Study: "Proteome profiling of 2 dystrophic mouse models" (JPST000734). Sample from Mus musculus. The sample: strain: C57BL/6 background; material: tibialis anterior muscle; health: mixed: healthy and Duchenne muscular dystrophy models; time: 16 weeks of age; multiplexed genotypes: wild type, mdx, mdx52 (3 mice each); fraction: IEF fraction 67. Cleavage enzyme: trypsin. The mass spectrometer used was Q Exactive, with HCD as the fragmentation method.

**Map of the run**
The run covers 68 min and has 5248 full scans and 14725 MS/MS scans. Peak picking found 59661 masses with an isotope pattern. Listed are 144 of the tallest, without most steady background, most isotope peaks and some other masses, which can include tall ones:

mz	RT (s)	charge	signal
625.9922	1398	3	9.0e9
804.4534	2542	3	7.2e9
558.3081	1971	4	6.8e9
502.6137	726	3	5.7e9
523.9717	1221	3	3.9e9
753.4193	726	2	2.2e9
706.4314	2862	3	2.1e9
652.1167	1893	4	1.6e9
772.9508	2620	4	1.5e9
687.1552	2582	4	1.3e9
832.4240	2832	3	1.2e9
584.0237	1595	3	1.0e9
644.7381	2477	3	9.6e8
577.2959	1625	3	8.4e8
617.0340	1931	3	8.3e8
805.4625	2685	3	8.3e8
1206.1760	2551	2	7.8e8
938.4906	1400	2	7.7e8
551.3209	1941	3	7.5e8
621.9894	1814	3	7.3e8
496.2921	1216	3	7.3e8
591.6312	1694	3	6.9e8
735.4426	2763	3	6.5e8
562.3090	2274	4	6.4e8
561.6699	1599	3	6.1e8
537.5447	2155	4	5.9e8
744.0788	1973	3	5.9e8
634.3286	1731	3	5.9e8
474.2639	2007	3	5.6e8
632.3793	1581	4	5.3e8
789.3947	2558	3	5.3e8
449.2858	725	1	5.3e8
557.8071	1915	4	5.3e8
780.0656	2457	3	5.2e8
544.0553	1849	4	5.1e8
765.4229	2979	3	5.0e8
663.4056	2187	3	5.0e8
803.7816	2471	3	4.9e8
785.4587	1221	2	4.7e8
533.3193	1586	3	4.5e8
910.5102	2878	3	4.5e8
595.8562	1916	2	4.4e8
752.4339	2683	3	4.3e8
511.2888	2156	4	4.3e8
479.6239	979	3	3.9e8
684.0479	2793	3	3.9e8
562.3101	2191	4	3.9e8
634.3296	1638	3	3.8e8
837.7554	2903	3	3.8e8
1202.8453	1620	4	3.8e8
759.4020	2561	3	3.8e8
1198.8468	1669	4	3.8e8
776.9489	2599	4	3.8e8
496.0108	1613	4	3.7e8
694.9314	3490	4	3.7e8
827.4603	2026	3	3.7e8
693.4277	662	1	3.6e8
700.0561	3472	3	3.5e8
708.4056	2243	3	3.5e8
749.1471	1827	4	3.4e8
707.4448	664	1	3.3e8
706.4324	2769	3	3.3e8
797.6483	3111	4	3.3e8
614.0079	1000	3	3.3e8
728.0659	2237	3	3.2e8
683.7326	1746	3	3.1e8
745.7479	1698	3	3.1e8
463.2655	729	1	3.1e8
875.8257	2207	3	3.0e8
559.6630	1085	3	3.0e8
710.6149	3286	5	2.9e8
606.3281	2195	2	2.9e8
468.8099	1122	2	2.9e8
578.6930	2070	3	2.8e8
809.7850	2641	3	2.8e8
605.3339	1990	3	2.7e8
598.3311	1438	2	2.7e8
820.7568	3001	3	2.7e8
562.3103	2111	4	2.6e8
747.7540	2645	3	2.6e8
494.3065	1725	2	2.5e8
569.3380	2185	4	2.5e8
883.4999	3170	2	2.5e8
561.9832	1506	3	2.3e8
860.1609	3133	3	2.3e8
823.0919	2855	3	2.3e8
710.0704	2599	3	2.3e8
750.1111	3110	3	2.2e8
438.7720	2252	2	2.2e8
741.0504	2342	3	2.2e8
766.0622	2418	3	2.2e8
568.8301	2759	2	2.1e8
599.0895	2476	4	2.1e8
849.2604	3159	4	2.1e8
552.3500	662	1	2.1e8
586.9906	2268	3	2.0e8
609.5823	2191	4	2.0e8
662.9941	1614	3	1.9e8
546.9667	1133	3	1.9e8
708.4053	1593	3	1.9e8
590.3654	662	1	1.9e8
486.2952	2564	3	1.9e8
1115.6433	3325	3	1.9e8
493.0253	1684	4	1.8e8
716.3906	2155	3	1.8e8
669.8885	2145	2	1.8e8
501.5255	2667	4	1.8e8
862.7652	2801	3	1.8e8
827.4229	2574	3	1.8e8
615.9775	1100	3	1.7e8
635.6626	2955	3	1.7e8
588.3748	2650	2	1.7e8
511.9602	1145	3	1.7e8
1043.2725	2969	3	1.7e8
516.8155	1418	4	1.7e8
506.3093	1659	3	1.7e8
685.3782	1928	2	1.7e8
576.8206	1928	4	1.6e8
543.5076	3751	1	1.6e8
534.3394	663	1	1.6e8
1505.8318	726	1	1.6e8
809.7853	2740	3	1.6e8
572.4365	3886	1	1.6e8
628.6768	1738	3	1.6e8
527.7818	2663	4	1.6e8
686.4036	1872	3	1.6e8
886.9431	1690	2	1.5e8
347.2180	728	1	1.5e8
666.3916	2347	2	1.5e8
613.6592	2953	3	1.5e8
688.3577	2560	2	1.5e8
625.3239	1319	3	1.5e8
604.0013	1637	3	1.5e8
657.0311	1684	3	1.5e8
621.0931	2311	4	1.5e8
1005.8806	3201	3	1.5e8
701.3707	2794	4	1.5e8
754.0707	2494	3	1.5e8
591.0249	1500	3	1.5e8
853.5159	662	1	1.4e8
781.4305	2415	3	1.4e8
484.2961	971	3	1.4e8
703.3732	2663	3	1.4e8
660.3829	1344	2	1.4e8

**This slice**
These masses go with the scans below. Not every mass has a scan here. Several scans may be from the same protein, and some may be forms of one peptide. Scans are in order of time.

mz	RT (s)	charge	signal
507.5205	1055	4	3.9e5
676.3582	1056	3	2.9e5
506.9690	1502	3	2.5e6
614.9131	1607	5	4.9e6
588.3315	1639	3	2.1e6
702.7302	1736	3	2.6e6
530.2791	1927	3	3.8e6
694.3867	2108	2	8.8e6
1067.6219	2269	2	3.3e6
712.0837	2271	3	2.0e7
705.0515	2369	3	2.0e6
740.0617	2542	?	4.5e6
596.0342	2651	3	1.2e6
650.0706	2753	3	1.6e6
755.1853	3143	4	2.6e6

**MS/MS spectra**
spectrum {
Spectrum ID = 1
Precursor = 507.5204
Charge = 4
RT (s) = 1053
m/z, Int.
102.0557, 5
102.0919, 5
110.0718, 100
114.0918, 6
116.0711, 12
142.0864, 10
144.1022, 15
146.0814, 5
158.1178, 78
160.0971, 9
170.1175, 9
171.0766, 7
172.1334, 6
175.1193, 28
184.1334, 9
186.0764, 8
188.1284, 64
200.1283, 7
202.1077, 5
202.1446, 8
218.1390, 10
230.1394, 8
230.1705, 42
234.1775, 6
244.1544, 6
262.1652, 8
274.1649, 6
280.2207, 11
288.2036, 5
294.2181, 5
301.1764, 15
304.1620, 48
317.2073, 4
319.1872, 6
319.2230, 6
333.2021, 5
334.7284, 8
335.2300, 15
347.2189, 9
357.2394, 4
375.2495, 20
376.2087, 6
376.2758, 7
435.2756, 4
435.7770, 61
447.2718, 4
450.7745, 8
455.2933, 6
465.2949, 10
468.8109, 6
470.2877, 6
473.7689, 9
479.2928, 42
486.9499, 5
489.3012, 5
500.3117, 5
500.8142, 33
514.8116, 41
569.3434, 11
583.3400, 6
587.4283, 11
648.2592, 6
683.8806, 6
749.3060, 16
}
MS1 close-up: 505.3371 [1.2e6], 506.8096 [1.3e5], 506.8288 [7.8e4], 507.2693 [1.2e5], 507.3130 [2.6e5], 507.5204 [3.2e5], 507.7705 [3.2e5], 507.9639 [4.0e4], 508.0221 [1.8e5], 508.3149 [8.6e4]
Suggested sequence: [+229.1629]-K[+229.1629]PADSAHITNDDER
Match confidence: high, 99%
Also possible: none in contention
Source protein: Structural maintenance of chromosomes flexible hinge domain-containing protein 1 (Smchd1, Q6P5D8)
Explained peaks: {"y1": 175.12, "y2": 304.16, "y5": 648.26, "y6": 749.31, "b1": 587.43, "b1^2": 294.22, "b4^2": 435.78, "b5^2": 479.29, "b6^2": 514.81, "b7^2": 583.34, "b5-18^2": 470.29, "imm. E": 102.06, "imm. H": 110.07, "intact tag": 230.17}

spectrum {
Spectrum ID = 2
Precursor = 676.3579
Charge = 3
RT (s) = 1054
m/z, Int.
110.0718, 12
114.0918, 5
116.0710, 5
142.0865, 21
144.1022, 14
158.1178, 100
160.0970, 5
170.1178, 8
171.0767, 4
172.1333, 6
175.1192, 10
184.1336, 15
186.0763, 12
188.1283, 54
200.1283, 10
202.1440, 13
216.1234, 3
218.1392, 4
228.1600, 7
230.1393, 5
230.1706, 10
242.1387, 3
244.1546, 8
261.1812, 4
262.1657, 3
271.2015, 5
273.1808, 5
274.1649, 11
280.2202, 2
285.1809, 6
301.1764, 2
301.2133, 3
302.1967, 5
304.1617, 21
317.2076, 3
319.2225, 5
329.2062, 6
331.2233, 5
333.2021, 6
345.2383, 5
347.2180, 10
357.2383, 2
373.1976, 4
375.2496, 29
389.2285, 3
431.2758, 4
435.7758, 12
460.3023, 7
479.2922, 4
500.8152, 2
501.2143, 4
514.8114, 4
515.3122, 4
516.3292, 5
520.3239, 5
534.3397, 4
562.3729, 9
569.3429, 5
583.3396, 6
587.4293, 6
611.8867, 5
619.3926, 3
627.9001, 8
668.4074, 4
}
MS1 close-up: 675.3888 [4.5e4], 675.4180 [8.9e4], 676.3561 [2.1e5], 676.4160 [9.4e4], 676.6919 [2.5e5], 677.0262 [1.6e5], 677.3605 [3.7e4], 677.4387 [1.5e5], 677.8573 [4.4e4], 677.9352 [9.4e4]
The same neutral mass as scan 1, in a different charge state and at about the same time. The peaks in common include scan 1's b1, b4^2, b5^2, b6^2, b7^2, y1 and y2.
Suggested sequence: [+229.1629]-K[+229.1629]PADSAHITNDDER
Match confidence: fairly high, 90%
Also possible: none in contention
Source protein: Structural maintenance of chromosomes flexible hinge domain-containing protein 1 (Smchd1, Q6P5D8)
Explained peaks: {"y1": 175.12, "y2": 304.16, "b1": 587.43, "b4^2": 435.78, "b5^2": 479.29, "b6^2": 514.81, "b7^2": 583.34, "imm. H": 110.07, "intact tag": 230.17, "b6^2 iso1": 515.31}

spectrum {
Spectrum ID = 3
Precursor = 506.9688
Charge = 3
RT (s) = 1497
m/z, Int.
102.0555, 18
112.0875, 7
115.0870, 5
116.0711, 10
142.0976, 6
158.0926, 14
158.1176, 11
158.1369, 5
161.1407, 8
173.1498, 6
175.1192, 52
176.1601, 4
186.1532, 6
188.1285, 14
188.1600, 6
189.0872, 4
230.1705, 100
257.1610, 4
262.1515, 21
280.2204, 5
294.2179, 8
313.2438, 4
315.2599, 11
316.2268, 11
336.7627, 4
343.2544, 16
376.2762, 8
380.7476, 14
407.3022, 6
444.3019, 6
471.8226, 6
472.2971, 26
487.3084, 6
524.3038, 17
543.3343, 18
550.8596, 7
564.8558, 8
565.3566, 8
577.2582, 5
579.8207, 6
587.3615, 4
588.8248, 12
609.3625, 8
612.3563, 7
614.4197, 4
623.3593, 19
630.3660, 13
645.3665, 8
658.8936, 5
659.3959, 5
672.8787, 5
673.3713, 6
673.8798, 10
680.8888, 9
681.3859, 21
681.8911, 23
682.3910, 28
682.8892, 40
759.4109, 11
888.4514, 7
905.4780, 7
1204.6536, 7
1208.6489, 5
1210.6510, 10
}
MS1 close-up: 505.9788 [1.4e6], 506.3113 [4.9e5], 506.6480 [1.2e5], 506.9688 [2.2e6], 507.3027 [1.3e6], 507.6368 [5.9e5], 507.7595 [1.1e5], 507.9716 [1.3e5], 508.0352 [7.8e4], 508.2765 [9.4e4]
Suggested sequence: [+229.1629]-LEASEEK[+229.1629]VR
Match confidence: high, 99%
Also possible: none in contention
Source protein: Histidine--tRNA ligase, cytoplasmic (Hars1, Q61035)
Explained peaks: {"y1": 175.12, "y3^2": 316.23, "y4^2": 380.75, "y7^2": 524.30, "y8^2": 588.82, "b1": 343.25, "b2": 472.30, "b3": 543.33, "b4": 630.37, "b5": 759.41, "b6": 888.45, "b7^2": 623.36, "y1-17": 158.09, "y2-17": 257.16, "y3-17": 614.42, "y8-18^2": 579.82, "b4-18": 612.36, "a1": 315.26, "a2": 444.30, "imm. E": 102.06, "imm. R-17": 112.09, "intact tag": 230.17}

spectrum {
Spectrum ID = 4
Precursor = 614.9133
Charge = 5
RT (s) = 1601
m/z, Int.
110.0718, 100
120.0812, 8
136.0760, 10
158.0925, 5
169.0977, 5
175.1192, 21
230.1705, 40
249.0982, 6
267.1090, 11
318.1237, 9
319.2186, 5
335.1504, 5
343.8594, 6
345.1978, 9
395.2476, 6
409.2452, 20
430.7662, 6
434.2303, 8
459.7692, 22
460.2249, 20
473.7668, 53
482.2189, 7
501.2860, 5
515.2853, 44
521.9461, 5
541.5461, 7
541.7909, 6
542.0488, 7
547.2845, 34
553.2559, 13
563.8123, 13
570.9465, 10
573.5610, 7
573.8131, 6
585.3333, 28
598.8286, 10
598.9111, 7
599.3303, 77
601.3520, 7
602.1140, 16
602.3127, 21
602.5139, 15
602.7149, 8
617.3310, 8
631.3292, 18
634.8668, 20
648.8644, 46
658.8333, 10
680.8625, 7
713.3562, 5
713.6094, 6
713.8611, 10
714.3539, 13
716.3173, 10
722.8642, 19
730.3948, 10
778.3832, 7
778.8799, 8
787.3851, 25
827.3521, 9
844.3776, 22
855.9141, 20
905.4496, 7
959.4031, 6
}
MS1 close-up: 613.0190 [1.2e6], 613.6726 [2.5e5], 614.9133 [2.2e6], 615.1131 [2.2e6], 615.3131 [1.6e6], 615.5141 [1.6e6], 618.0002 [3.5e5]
Suggested sequence: [+229.1629]-DDK[+229.1629]EM[+15.9949]PAVHEQK[+229.1629]DQYAFC[+57.0215]R
Match confidence: high, 99%
Also possible: none in contention
Source protein: Triadin (Trdn, E9Q9K5)
Explained peaks: {"y1": 175.12, "y2": 335.15, "y3": 482.22, "y4": 553.26, "y5": 716.32, "y6": 844.38, "y7": 959.40, "y8^2": 658.83, "y9^2": 722.86, "y10^2": 787.39, "y11^2": 855.91, "y11^3": 570.95, "y12^2": 905.45, "b1": 345.20, "b2": 460.22, "b3^2": 409.25, "b4^2": 473.77, "b5^2": 547.28, "b7^2": 631.33, "b8^2": 680.86, "y1-17": 158.09, "y2-17": 318.12, "y6-17": 827.35, "y9-18^2": 713.86, "y9-17^2": 714.35, "y10-18^2": 778.38, "y10-17^2": 778.88, "precursor-64^5": 602.11, "internal PA": 169.10, "internal HE-18": 249.10, "internal HE": 267.11, "internal QK[+229.1629]D": 601.35, "internal EQK[+229.1629]D": 730.39, "imm. H": 110.07, "imm. F": 120.08, "imm. Y": 136.08, "intact tag": 230.17, "precursor-64^5 iso1": 602.31, "precursor-64^5 iso2": 602.51, "precursor-64^5 iso3": 602.71}

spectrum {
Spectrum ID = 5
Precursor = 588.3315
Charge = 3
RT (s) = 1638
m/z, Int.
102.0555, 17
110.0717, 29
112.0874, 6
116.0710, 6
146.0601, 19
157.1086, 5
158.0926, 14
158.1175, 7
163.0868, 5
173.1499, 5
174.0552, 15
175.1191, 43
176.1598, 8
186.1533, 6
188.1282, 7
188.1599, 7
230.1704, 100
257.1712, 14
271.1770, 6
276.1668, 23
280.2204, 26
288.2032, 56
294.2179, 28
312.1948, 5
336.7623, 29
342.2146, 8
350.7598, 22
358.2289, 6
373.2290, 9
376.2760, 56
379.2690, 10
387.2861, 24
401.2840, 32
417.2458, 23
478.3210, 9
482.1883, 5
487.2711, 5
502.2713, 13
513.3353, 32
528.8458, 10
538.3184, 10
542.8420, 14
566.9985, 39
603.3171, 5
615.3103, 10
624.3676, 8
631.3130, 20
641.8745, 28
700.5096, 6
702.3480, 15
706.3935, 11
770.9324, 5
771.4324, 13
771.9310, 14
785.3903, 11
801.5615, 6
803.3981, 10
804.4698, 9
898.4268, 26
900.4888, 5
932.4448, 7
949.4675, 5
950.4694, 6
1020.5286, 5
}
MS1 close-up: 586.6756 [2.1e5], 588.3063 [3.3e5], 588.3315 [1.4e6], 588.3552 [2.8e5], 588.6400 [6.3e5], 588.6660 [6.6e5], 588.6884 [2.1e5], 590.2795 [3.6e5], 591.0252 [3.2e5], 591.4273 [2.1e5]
Suggested sequence: [+229.1629]-K[+229.1629]LTPGEM[+15.9949]DEIR
Match confidence: high, 99%
Also possible: none in contention
Source protein: Sodium/hydrogen exchanger 2 (Slc9a2, Q3ZAS0)
Explained peaks: {"y1": 175.12, "y2": 288.20, "y3": 417.25, "b1^2": 294.22, "b2": 700.51, "b2^2": 350.76, "b3": 801.56, "b3^2": 401.28, "b5^2": 478.32, "b6^2": 542.84, "y1-18": 157.11, "y1-17": 158.09, "y2-17": 271.18, "y5-64": 615.31, "y8-64": 898.43, "precursor-64^3": 567.00, "internal LTP": 312.19, "imm. E": 102.06, "imm. R-17": 112.09, "intact tag": 230.17}

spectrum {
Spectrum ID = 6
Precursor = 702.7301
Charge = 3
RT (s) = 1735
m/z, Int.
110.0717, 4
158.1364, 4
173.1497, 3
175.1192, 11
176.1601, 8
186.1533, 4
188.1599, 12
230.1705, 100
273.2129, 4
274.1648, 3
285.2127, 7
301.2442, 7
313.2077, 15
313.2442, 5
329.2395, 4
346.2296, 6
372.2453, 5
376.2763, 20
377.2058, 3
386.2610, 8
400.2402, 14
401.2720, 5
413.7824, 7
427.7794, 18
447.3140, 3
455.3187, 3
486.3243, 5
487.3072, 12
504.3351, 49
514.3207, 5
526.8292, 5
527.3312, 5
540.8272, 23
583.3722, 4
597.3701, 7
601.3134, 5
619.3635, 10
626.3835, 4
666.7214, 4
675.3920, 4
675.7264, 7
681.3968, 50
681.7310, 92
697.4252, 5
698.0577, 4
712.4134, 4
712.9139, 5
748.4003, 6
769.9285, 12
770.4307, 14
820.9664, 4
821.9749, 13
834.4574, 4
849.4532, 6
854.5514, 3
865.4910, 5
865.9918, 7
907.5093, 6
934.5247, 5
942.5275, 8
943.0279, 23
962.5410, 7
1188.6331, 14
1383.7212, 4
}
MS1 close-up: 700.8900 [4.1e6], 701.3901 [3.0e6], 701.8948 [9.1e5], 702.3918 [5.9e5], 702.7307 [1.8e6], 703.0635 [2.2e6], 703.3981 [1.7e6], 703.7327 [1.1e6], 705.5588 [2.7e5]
Suggested sequence: [+229.1629]-M[+15.9949]SPK[+229.1629]PELTEDQK[+229.1629]
Match confidence: high, 99%
Also possible: none in contention
Source protein: Centrin-2 (Cetn2, Q9R1K9)
Explained peaks: {"y1": 376.28, "y2": 504.34, "y3": 619.36, "y4": 748.40, "y5": 849.45, "y6": 962.54, "y8": 1188.63, "y10^2": 821.97, "y11^2": 865.49, "b1": 377.21, "y2-18": 486.32, "y2-17": 487.31, "b2-64": 400.24, "b4-64": 854.55, "precursor-64^3": 681.40, "intact tag": 230.17, "precursor-64^3 iso1": 681.73, "y11^2 iso1": 865.99}

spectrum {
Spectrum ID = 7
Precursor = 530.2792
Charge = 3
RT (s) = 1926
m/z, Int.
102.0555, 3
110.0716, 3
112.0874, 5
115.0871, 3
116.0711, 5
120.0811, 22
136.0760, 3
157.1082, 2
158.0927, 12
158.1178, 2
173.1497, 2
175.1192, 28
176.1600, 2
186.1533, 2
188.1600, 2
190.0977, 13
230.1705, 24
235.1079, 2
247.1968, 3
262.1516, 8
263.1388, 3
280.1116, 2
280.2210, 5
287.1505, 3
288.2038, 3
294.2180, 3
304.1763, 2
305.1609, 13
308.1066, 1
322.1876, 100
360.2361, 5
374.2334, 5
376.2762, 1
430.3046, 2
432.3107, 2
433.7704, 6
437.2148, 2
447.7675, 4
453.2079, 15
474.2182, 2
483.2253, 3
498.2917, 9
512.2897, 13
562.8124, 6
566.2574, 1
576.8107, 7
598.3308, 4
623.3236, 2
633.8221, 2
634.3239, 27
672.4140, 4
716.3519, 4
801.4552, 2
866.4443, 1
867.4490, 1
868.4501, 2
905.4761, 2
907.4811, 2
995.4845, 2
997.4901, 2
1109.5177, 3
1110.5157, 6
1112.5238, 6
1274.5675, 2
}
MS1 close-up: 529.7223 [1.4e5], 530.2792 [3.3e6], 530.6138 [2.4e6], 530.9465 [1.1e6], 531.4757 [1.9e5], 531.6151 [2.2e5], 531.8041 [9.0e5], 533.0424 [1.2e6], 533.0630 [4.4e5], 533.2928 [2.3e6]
Suggested sequence: [+229.1629]-K[+229.1629]C[+57.0215]FEEDFR
Match confidence: high, 99%
Also possible: none in contention
Source protein: Striatin-interacting protein 1 (Strip1, Q8C079) (or a close relative)
Explained peaks: {"y1": 175.12, "y2": 322.19, "y3": 437.21, "y4": 566.26, "b1^2": 294.22, "b2^2": 374.23, "b3^2": 447.77, "b4^2": 512.29, "b5^2": 576.81, "b6^2": 634.32, "y1-18": 157.11, "y1-17": 158.09, "y2-18": 304.18, "y2-17": 305.16, "internal C[+57.0215]F-28": 280.11, "internal C[+57.0215]F": 308.11, "imm. E": 102.06, "imm. R-17": 112.09, "imm. F": 120.08, "intact tag": 230.17}

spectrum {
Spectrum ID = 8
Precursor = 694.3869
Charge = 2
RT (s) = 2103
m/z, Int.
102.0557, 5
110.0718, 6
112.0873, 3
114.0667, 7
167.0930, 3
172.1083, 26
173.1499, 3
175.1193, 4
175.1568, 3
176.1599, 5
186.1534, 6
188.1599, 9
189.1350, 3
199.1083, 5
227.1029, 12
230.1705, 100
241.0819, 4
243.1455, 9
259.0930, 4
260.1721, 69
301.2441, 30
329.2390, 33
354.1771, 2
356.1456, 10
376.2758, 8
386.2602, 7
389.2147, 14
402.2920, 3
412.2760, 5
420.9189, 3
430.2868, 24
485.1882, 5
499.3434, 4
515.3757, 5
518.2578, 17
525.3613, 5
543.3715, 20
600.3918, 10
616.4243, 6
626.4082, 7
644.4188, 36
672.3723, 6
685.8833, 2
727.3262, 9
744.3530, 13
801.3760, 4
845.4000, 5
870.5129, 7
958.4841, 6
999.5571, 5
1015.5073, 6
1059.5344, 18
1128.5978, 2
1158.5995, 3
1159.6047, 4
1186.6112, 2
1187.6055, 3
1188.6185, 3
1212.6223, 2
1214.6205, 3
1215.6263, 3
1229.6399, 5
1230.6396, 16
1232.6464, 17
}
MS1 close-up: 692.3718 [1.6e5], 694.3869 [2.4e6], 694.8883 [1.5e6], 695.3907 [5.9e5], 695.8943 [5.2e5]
Suggested sequence: [+229.1629]-VTLTPEEEAR[+14.0157]
Match confidence: fairly high, 90%
Also possible: none in contention
Source protein: L-lactate dehydrogenase A chain (Ldha, P06151)
Explained peaks: {"y1": 189.14, "y2": 260.17, "y3": 389.21, "y4": 518.26, "y6": 744.35, "y7": 845.40, "y8": 958.48, "y9": 1059.53, "b1": 329.24, "b2": 430.29, "b3": 543.37, "b4": 644.42, "b6": 870.51, "b7": 999.56, "b8": 1128.60, "y1-17": 172.11, "y2-17": 243.15, "y6-17": 727.33, "b2-18": 412.28, "b3-18": 525.36, "b4-18": 626.41, "a1": 301.24, "a2": 402.29, "a3": 515.38, "a4": 616.42, "internal TP": 199.11, "internal PE": 227.10, "internal EE-18": 241.08, "internal EE": 259.09, "internal PEE": 356.15, "internal PEEE": 485.19, "imm. E": 102.06, "intact tag": 230.17}

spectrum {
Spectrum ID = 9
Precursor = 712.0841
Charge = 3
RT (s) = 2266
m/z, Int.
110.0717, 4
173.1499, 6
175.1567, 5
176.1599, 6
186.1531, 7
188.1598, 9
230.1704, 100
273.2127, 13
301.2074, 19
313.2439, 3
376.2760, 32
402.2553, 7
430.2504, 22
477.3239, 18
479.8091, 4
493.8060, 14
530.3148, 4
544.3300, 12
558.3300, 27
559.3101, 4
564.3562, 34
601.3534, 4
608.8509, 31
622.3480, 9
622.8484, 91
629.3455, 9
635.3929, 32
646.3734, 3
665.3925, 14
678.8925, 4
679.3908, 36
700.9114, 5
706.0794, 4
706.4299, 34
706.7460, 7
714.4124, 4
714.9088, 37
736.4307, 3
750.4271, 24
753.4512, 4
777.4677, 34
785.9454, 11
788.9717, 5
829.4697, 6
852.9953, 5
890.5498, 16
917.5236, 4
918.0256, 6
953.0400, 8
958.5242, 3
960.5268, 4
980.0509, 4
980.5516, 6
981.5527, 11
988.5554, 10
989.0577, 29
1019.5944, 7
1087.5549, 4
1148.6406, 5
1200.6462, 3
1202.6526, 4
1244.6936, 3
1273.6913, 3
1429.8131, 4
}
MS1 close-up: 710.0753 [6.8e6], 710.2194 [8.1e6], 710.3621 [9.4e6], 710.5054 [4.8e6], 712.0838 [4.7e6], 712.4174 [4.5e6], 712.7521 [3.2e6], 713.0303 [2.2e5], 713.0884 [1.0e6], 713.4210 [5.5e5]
Suggested sequence: [+229.1629]-AEQAK[+229.1629]EEIAAASTK[+229.1629]
Match confidence: high, 99%
Also possible: none in contention
Source protein: Triadin (Trdn, E9Q9K5)
Explained peaks: {"y1": 376.28, "y2": 477.32, "y3": 564.36, "y4": 635.39, "y5": 706.43, "y6": 777.47, "y7": 890.55, "y8": 1019.59, "y9": 1148.64, "y10^2": 753.45, "y11^2": 788.97, "y12^2": 853.00, "y13^2": 917.52, "b1": 301.21, "b2": 430.25, "b4": 629.35, "b5^2": 493.81, "b6^2": 558.33, "b7": 1244.69, "b7^2": 622.85, "b8^2": 679.39, "b9^2": 714.91, "b10^2": 750.43, "b11^2": 785.95, "b12^2": 829.47, "a1": 273.21, "a2": 402.26, "a3": 530.31, "a4": 601.35, "precursor-18^3": 706.08, "intact tag": 230.17, "y13^2 iso1": 918.03}

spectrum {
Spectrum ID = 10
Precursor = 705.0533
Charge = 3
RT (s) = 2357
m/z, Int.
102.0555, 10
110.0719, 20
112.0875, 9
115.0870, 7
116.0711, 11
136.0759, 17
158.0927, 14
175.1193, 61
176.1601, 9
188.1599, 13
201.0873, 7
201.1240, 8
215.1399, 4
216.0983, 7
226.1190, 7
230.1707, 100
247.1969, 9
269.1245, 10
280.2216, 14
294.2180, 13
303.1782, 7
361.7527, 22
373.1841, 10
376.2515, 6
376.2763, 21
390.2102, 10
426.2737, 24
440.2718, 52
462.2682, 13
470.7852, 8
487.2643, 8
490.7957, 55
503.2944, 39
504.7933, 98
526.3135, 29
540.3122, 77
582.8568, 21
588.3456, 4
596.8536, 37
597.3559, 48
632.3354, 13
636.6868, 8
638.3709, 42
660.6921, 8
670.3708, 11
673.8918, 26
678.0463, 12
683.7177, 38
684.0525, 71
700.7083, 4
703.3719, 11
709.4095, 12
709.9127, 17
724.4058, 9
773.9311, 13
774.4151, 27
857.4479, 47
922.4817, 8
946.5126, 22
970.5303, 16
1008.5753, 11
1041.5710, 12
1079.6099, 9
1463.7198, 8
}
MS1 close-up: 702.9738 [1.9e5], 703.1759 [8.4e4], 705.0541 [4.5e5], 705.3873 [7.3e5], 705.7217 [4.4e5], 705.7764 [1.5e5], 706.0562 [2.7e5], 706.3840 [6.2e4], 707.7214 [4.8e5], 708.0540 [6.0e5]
Suggested sequence: [+229.1629]-K[+229.1629]YEEALM[+15.9949]AAEISQR
Match confidence: high, 99%
Also possible: none in contention
Source protein: Vacuolar protein sorting-associated protein 41 homolog (Vps41, Q5KU39)
Explained peaks: {"y1": 175.12, "y2": 303.18, "y3": 390.21, "y4": 503.29, "y5": 632.34, "y6": 703.37, "y7": 774.42, "b1^2": 294.22, "b3^2": 440.27, "b4": 1008.58, "b4^2": 504.79, "b5": 1079.61, "b5^2": 540.31, "b6^2": 596.85, "b7^2": 670.37, "y1-17": 158.09, "y3-17": 373.18, "y8-64": 857.45, "y9-64": 970.53, "y10-64": 1041.57, "b6-17^2": 588.35, "precursor-64^3": 683.72, "imm. E": 102.06, "imm. R-17": 112.09, "imm. Y": 136.08, "intact tag": 230.17, "b6^2 iso1": 597.36, "precursor-64^3 iso1": 684.05}

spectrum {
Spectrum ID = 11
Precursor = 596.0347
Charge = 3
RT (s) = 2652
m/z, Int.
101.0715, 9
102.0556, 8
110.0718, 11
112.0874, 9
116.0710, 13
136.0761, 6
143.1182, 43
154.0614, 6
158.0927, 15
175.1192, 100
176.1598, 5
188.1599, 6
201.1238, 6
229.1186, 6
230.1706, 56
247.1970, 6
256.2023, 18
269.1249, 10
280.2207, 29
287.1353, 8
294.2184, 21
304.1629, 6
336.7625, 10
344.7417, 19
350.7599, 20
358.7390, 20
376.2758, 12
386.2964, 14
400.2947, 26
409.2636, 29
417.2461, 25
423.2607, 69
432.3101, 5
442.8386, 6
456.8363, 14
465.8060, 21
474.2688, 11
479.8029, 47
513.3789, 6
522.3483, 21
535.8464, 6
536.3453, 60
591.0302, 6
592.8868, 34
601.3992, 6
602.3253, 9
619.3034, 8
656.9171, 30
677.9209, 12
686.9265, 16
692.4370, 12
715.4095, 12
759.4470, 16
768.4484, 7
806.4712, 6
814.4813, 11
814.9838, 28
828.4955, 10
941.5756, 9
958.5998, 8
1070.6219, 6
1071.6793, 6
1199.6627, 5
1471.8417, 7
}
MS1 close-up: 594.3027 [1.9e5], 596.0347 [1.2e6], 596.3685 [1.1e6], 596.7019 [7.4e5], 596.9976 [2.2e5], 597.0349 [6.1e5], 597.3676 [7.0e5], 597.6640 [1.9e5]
Suggested sequence: [+229.1629]-K[+229.1629]EELLIQAVER
Match confidence: high, 99%
Also possible: none in contention
Source protein: ESF1 homolog (Esf1, Q3V1V3)
Explained peaks: {"y1": 175.12, "y2": 304.16, "y4": 474.27, "y5": 602.33, "y6": 715.41, "y7": 828.50, "y8": 941.58, "y9": 1070.62, "y10": 1199.66, "b1^2": 294.22, "b2^2": 358.74, "b3^2": 423.26, "b4": 958.60, "b4^2": 479.80, "b5": 1071.68, "b5^2": 536.35, "b6^2": 592.89, "b7^2": 656.92, "b8^2": 692.44, "y1-17": 158.09, "y2-17": 287.14, "internal VE-28": 201.12, "internal VE": 229.12, "imm. Q": 101.07, "imm. E": 102.06, "imm. R-17": 112.09, "intact tag": 230.17}

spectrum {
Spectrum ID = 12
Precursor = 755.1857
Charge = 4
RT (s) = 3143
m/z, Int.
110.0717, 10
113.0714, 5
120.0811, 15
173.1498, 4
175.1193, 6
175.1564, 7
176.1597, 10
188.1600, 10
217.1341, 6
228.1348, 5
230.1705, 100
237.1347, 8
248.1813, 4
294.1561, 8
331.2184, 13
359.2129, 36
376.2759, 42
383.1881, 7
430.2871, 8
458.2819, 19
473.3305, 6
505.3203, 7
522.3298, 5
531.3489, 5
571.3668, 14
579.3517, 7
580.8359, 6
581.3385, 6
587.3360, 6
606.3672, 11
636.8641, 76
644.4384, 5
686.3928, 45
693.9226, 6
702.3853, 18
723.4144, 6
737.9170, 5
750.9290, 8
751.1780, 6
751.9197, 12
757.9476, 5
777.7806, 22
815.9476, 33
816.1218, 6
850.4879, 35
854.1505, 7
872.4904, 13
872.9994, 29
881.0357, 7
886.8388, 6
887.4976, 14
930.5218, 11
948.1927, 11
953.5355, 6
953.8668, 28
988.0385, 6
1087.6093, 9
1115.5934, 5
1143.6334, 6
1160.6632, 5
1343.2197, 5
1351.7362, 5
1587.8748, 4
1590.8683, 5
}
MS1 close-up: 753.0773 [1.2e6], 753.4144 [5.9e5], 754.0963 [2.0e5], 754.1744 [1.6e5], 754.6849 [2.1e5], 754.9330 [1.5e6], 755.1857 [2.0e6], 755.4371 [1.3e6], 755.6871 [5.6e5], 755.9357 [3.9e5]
Suggested sequence: [+229.1629]-EVLDK[+229.1629]NDMVQLLGPRPFTEK[+229.1629] via the M+1 peak
Match confidence: high, 99%
Also possible: none in contention
Source protein: Mitochondrial inner membrane m-AAA protease component AFG3L2 (Afg3l2, Q8JZQ2)
Explained peaks: {"y1": 376.28, "y2": 505.32, "y3": 606.37, "y5": 850.49, "y8": 1160.66, "y8^2": 580.84, "y10^2": 693.92, "y11^2": 757.95, "y13^2": 873.00, "y14^2": 930.52, "y16^3": 777.78, "y17^3": 816.12, "y19^3": 886.84, "b1": 359.21, "b2": 458.28, "b3": 571.37, "b4": 686.39, "b5^2": 522.33, "b6^2": 579.35, "b7^2": 636.86, "b8^2": 702.39, "b9^2": 751.92, "b10^2": 815.95, "b11^2": 872.49, "y8-17": 1143.63, "a1": 331.22, "a2": 430.29, "internal VQ": 228.13, "internal DK[+229.1629]N": 587.34, "imm. F": 120.08, "intact tag": 230.17, "y8^2 iso1": 581.34}

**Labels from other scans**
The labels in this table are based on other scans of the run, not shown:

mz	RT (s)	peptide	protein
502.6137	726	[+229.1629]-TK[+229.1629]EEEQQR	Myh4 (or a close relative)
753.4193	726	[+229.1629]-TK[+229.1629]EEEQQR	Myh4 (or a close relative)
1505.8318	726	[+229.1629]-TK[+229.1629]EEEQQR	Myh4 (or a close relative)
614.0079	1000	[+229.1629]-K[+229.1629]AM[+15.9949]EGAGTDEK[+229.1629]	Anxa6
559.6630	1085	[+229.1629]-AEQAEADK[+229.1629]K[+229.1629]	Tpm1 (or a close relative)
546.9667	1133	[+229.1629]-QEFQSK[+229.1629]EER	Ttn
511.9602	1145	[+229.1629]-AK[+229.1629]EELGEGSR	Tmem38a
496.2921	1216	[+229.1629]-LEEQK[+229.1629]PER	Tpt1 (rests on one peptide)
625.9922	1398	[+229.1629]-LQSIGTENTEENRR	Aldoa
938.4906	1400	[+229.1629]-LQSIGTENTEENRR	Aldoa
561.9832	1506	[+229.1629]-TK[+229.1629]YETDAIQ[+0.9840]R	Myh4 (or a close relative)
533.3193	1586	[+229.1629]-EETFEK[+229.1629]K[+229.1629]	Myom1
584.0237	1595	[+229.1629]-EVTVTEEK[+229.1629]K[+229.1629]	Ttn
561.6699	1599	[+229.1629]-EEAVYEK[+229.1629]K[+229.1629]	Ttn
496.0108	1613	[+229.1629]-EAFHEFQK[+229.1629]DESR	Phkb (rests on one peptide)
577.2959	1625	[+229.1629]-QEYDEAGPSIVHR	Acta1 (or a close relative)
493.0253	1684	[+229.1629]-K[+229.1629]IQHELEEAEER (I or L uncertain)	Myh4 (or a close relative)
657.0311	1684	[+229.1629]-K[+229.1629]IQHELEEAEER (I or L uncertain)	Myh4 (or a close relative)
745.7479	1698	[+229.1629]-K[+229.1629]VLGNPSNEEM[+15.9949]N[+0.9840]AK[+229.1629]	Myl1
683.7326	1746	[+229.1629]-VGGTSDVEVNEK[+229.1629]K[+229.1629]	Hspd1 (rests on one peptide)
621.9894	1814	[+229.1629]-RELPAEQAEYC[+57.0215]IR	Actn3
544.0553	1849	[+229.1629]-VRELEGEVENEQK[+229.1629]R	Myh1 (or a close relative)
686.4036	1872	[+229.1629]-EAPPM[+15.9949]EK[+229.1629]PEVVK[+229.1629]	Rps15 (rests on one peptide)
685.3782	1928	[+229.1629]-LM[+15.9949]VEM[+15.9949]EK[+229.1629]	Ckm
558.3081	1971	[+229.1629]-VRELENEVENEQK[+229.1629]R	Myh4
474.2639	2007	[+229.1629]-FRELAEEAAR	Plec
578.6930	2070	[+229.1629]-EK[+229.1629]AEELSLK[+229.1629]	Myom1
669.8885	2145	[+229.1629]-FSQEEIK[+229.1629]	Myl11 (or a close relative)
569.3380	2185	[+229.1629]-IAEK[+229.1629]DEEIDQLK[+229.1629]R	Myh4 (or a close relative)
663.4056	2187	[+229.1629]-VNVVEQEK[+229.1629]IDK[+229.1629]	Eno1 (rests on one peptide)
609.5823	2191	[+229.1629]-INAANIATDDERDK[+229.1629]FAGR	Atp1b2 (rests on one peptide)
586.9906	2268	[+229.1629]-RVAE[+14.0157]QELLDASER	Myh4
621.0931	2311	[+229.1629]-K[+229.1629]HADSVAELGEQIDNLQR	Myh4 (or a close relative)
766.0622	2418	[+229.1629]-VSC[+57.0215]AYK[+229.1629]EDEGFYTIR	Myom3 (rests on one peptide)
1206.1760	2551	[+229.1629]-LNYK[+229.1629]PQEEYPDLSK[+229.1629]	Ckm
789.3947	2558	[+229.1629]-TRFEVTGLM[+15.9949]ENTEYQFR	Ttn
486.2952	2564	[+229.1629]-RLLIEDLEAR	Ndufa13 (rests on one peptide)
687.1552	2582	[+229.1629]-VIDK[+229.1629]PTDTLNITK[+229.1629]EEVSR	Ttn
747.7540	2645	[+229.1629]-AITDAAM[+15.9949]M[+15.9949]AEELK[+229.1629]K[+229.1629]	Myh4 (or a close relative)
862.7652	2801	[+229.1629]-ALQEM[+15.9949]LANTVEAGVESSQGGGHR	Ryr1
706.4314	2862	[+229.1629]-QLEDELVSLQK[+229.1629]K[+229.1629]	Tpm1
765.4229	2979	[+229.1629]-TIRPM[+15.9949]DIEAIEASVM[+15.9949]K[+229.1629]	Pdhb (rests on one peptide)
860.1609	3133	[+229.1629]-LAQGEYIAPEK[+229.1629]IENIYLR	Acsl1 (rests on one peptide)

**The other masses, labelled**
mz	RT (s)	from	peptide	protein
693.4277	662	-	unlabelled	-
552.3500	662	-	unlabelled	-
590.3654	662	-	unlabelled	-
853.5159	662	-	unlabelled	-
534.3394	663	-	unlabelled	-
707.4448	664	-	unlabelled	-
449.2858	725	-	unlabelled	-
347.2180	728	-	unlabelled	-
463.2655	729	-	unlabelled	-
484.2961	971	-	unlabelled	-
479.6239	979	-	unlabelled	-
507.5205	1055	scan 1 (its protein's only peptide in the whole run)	[+229.1629]-K[+229.1629]PADSAHITNDDER	Smchd1 (rests on one peptide)
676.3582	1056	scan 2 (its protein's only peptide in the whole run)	[+229.1629]-K[+229.1629]PADSAHITNDDER	Smchd1 (rests on one peptide)
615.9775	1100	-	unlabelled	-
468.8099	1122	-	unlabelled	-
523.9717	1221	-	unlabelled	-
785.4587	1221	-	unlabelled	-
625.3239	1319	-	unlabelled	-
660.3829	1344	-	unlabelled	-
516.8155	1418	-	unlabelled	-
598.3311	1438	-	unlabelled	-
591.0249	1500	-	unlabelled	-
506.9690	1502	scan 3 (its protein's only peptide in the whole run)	[+229.1629]-LEASEEK[+229.1629]VR	Hars1 (rests on one peptide)
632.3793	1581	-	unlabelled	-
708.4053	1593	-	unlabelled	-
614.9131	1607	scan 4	[+229.1629]-DDK[+229.1629]EM[+15.9949]PAVHEQK[+229.1629]DQYAFC[+57.0215]R	Trdn
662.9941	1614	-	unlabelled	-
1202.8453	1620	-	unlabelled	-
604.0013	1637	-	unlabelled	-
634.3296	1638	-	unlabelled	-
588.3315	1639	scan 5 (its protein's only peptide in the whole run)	[+229.1629]-K[+229.1629]LTPGEM[+15.9949]DEIR	Slc9a2 (rests on one peptide)
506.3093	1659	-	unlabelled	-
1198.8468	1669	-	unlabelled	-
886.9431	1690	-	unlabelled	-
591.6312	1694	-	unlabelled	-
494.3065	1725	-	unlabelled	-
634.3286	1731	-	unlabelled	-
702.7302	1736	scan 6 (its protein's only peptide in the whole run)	[+229.1629]-M[+15.9949]SPK[+229.1629]PELTEDQK[+229.1629]	Cetn2 (rests on one peptide)
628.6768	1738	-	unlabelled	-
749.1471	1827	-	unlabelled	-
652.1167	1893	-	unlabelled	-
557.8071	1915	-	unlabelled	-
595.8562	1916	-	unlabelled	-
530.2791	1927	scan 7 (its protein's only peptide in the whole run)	[+229.1629]-K[+229.1629]C[+57.0215]FEEDFR	Strip1 (or a close relative) (rests on one peptide)
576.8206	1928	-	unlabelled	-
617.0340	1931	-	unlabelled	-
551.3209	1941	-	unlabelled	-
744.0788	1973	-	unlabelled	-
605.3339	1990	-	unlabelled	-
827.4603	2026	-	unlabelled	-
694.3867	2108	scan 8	[+229.1629]-VTLTPEEEAR[+14.0157]	Ldha
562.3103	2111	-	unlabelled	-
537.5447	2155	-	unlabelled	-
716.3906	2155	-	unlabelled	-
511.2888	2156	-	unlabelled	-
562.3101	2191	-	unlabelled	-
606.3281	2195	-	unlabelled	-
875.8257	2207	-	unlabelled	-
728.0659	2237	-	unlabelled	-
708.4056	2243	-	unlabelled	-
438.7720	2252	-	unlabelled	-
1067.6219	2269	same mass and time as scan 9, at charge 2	[+229.1629]-AEQAK[+229.1629]EEIAAASTK[+229.1629]	Trdn
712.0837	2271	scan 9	[+229.1629]-AEQAK[+229.1629]EEIAAASTK[+229.1629]	Trdn
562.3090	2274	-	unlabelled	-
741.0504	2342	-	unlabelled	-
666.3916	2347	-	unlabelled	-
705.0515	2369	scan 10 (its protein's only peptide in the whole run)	[+229.1629]-K[+229.1629]YEEALM[+15.9949]AAEISQR	Vps41 (rests on one peptide)
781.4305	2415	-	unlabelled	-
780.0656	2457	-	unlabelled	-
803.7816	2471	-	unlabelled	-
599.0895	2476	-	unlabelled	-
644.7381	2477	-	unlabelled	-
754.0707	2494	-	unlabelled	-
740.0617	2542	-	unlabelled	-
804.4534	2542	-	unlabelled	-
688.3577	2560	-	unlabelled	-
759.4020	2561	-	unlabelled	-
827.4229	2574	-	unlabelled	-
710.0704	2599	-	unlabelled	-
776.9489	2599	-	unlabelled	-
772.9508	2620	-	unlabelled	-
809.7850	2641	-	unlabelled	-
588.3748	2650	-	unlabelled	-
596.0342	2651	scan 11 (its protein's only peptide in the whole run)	[+229.1629]-K[+229.1629]EELLIQAVER	Esf1 (rests on one peptide)
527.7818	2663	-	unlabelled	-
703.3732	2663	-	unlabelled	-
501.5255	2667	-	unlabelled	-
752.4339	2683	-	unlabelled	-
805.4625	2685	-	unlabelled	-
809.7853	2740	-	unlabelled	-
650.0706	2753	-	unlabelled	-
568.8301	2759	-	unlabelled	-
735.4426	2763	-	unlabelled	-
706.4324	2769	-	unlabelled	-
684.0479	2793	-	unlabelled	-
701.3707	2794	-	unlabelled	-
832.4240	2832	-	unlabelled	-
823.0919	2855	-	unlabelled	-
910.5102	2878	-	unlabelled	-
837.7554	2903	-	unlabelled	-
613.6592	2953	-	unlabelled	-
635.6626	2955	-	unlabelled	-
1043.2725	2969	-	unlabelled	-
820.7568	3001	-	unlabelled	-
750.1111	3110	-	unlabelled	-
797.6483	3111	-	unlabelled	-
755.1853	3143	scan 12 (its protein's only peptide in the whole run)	[+229.1629]-EVLDK[+229.1629]NDMVQLLGPRPFTEK[+229.1629] via the M+1 peak	Afg3l2 (rests on one peptide)
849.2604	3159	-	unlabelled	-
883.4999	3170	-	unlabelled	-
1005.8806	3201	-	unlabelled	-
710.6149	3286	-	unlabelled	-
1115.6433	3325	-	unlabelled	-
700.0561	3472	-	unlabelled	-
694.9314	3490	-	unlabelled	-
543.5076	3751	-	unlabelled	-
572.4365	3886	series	probably a PEG-type polymer or detergent, in a series with steps of C2H4O	-

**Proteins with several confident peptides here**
- Scans 4 and 9: 2 peptides of Triadin (Trdn, E9Q9K5). These scans cover residues 251-269 and 420-433 of its 693 residues.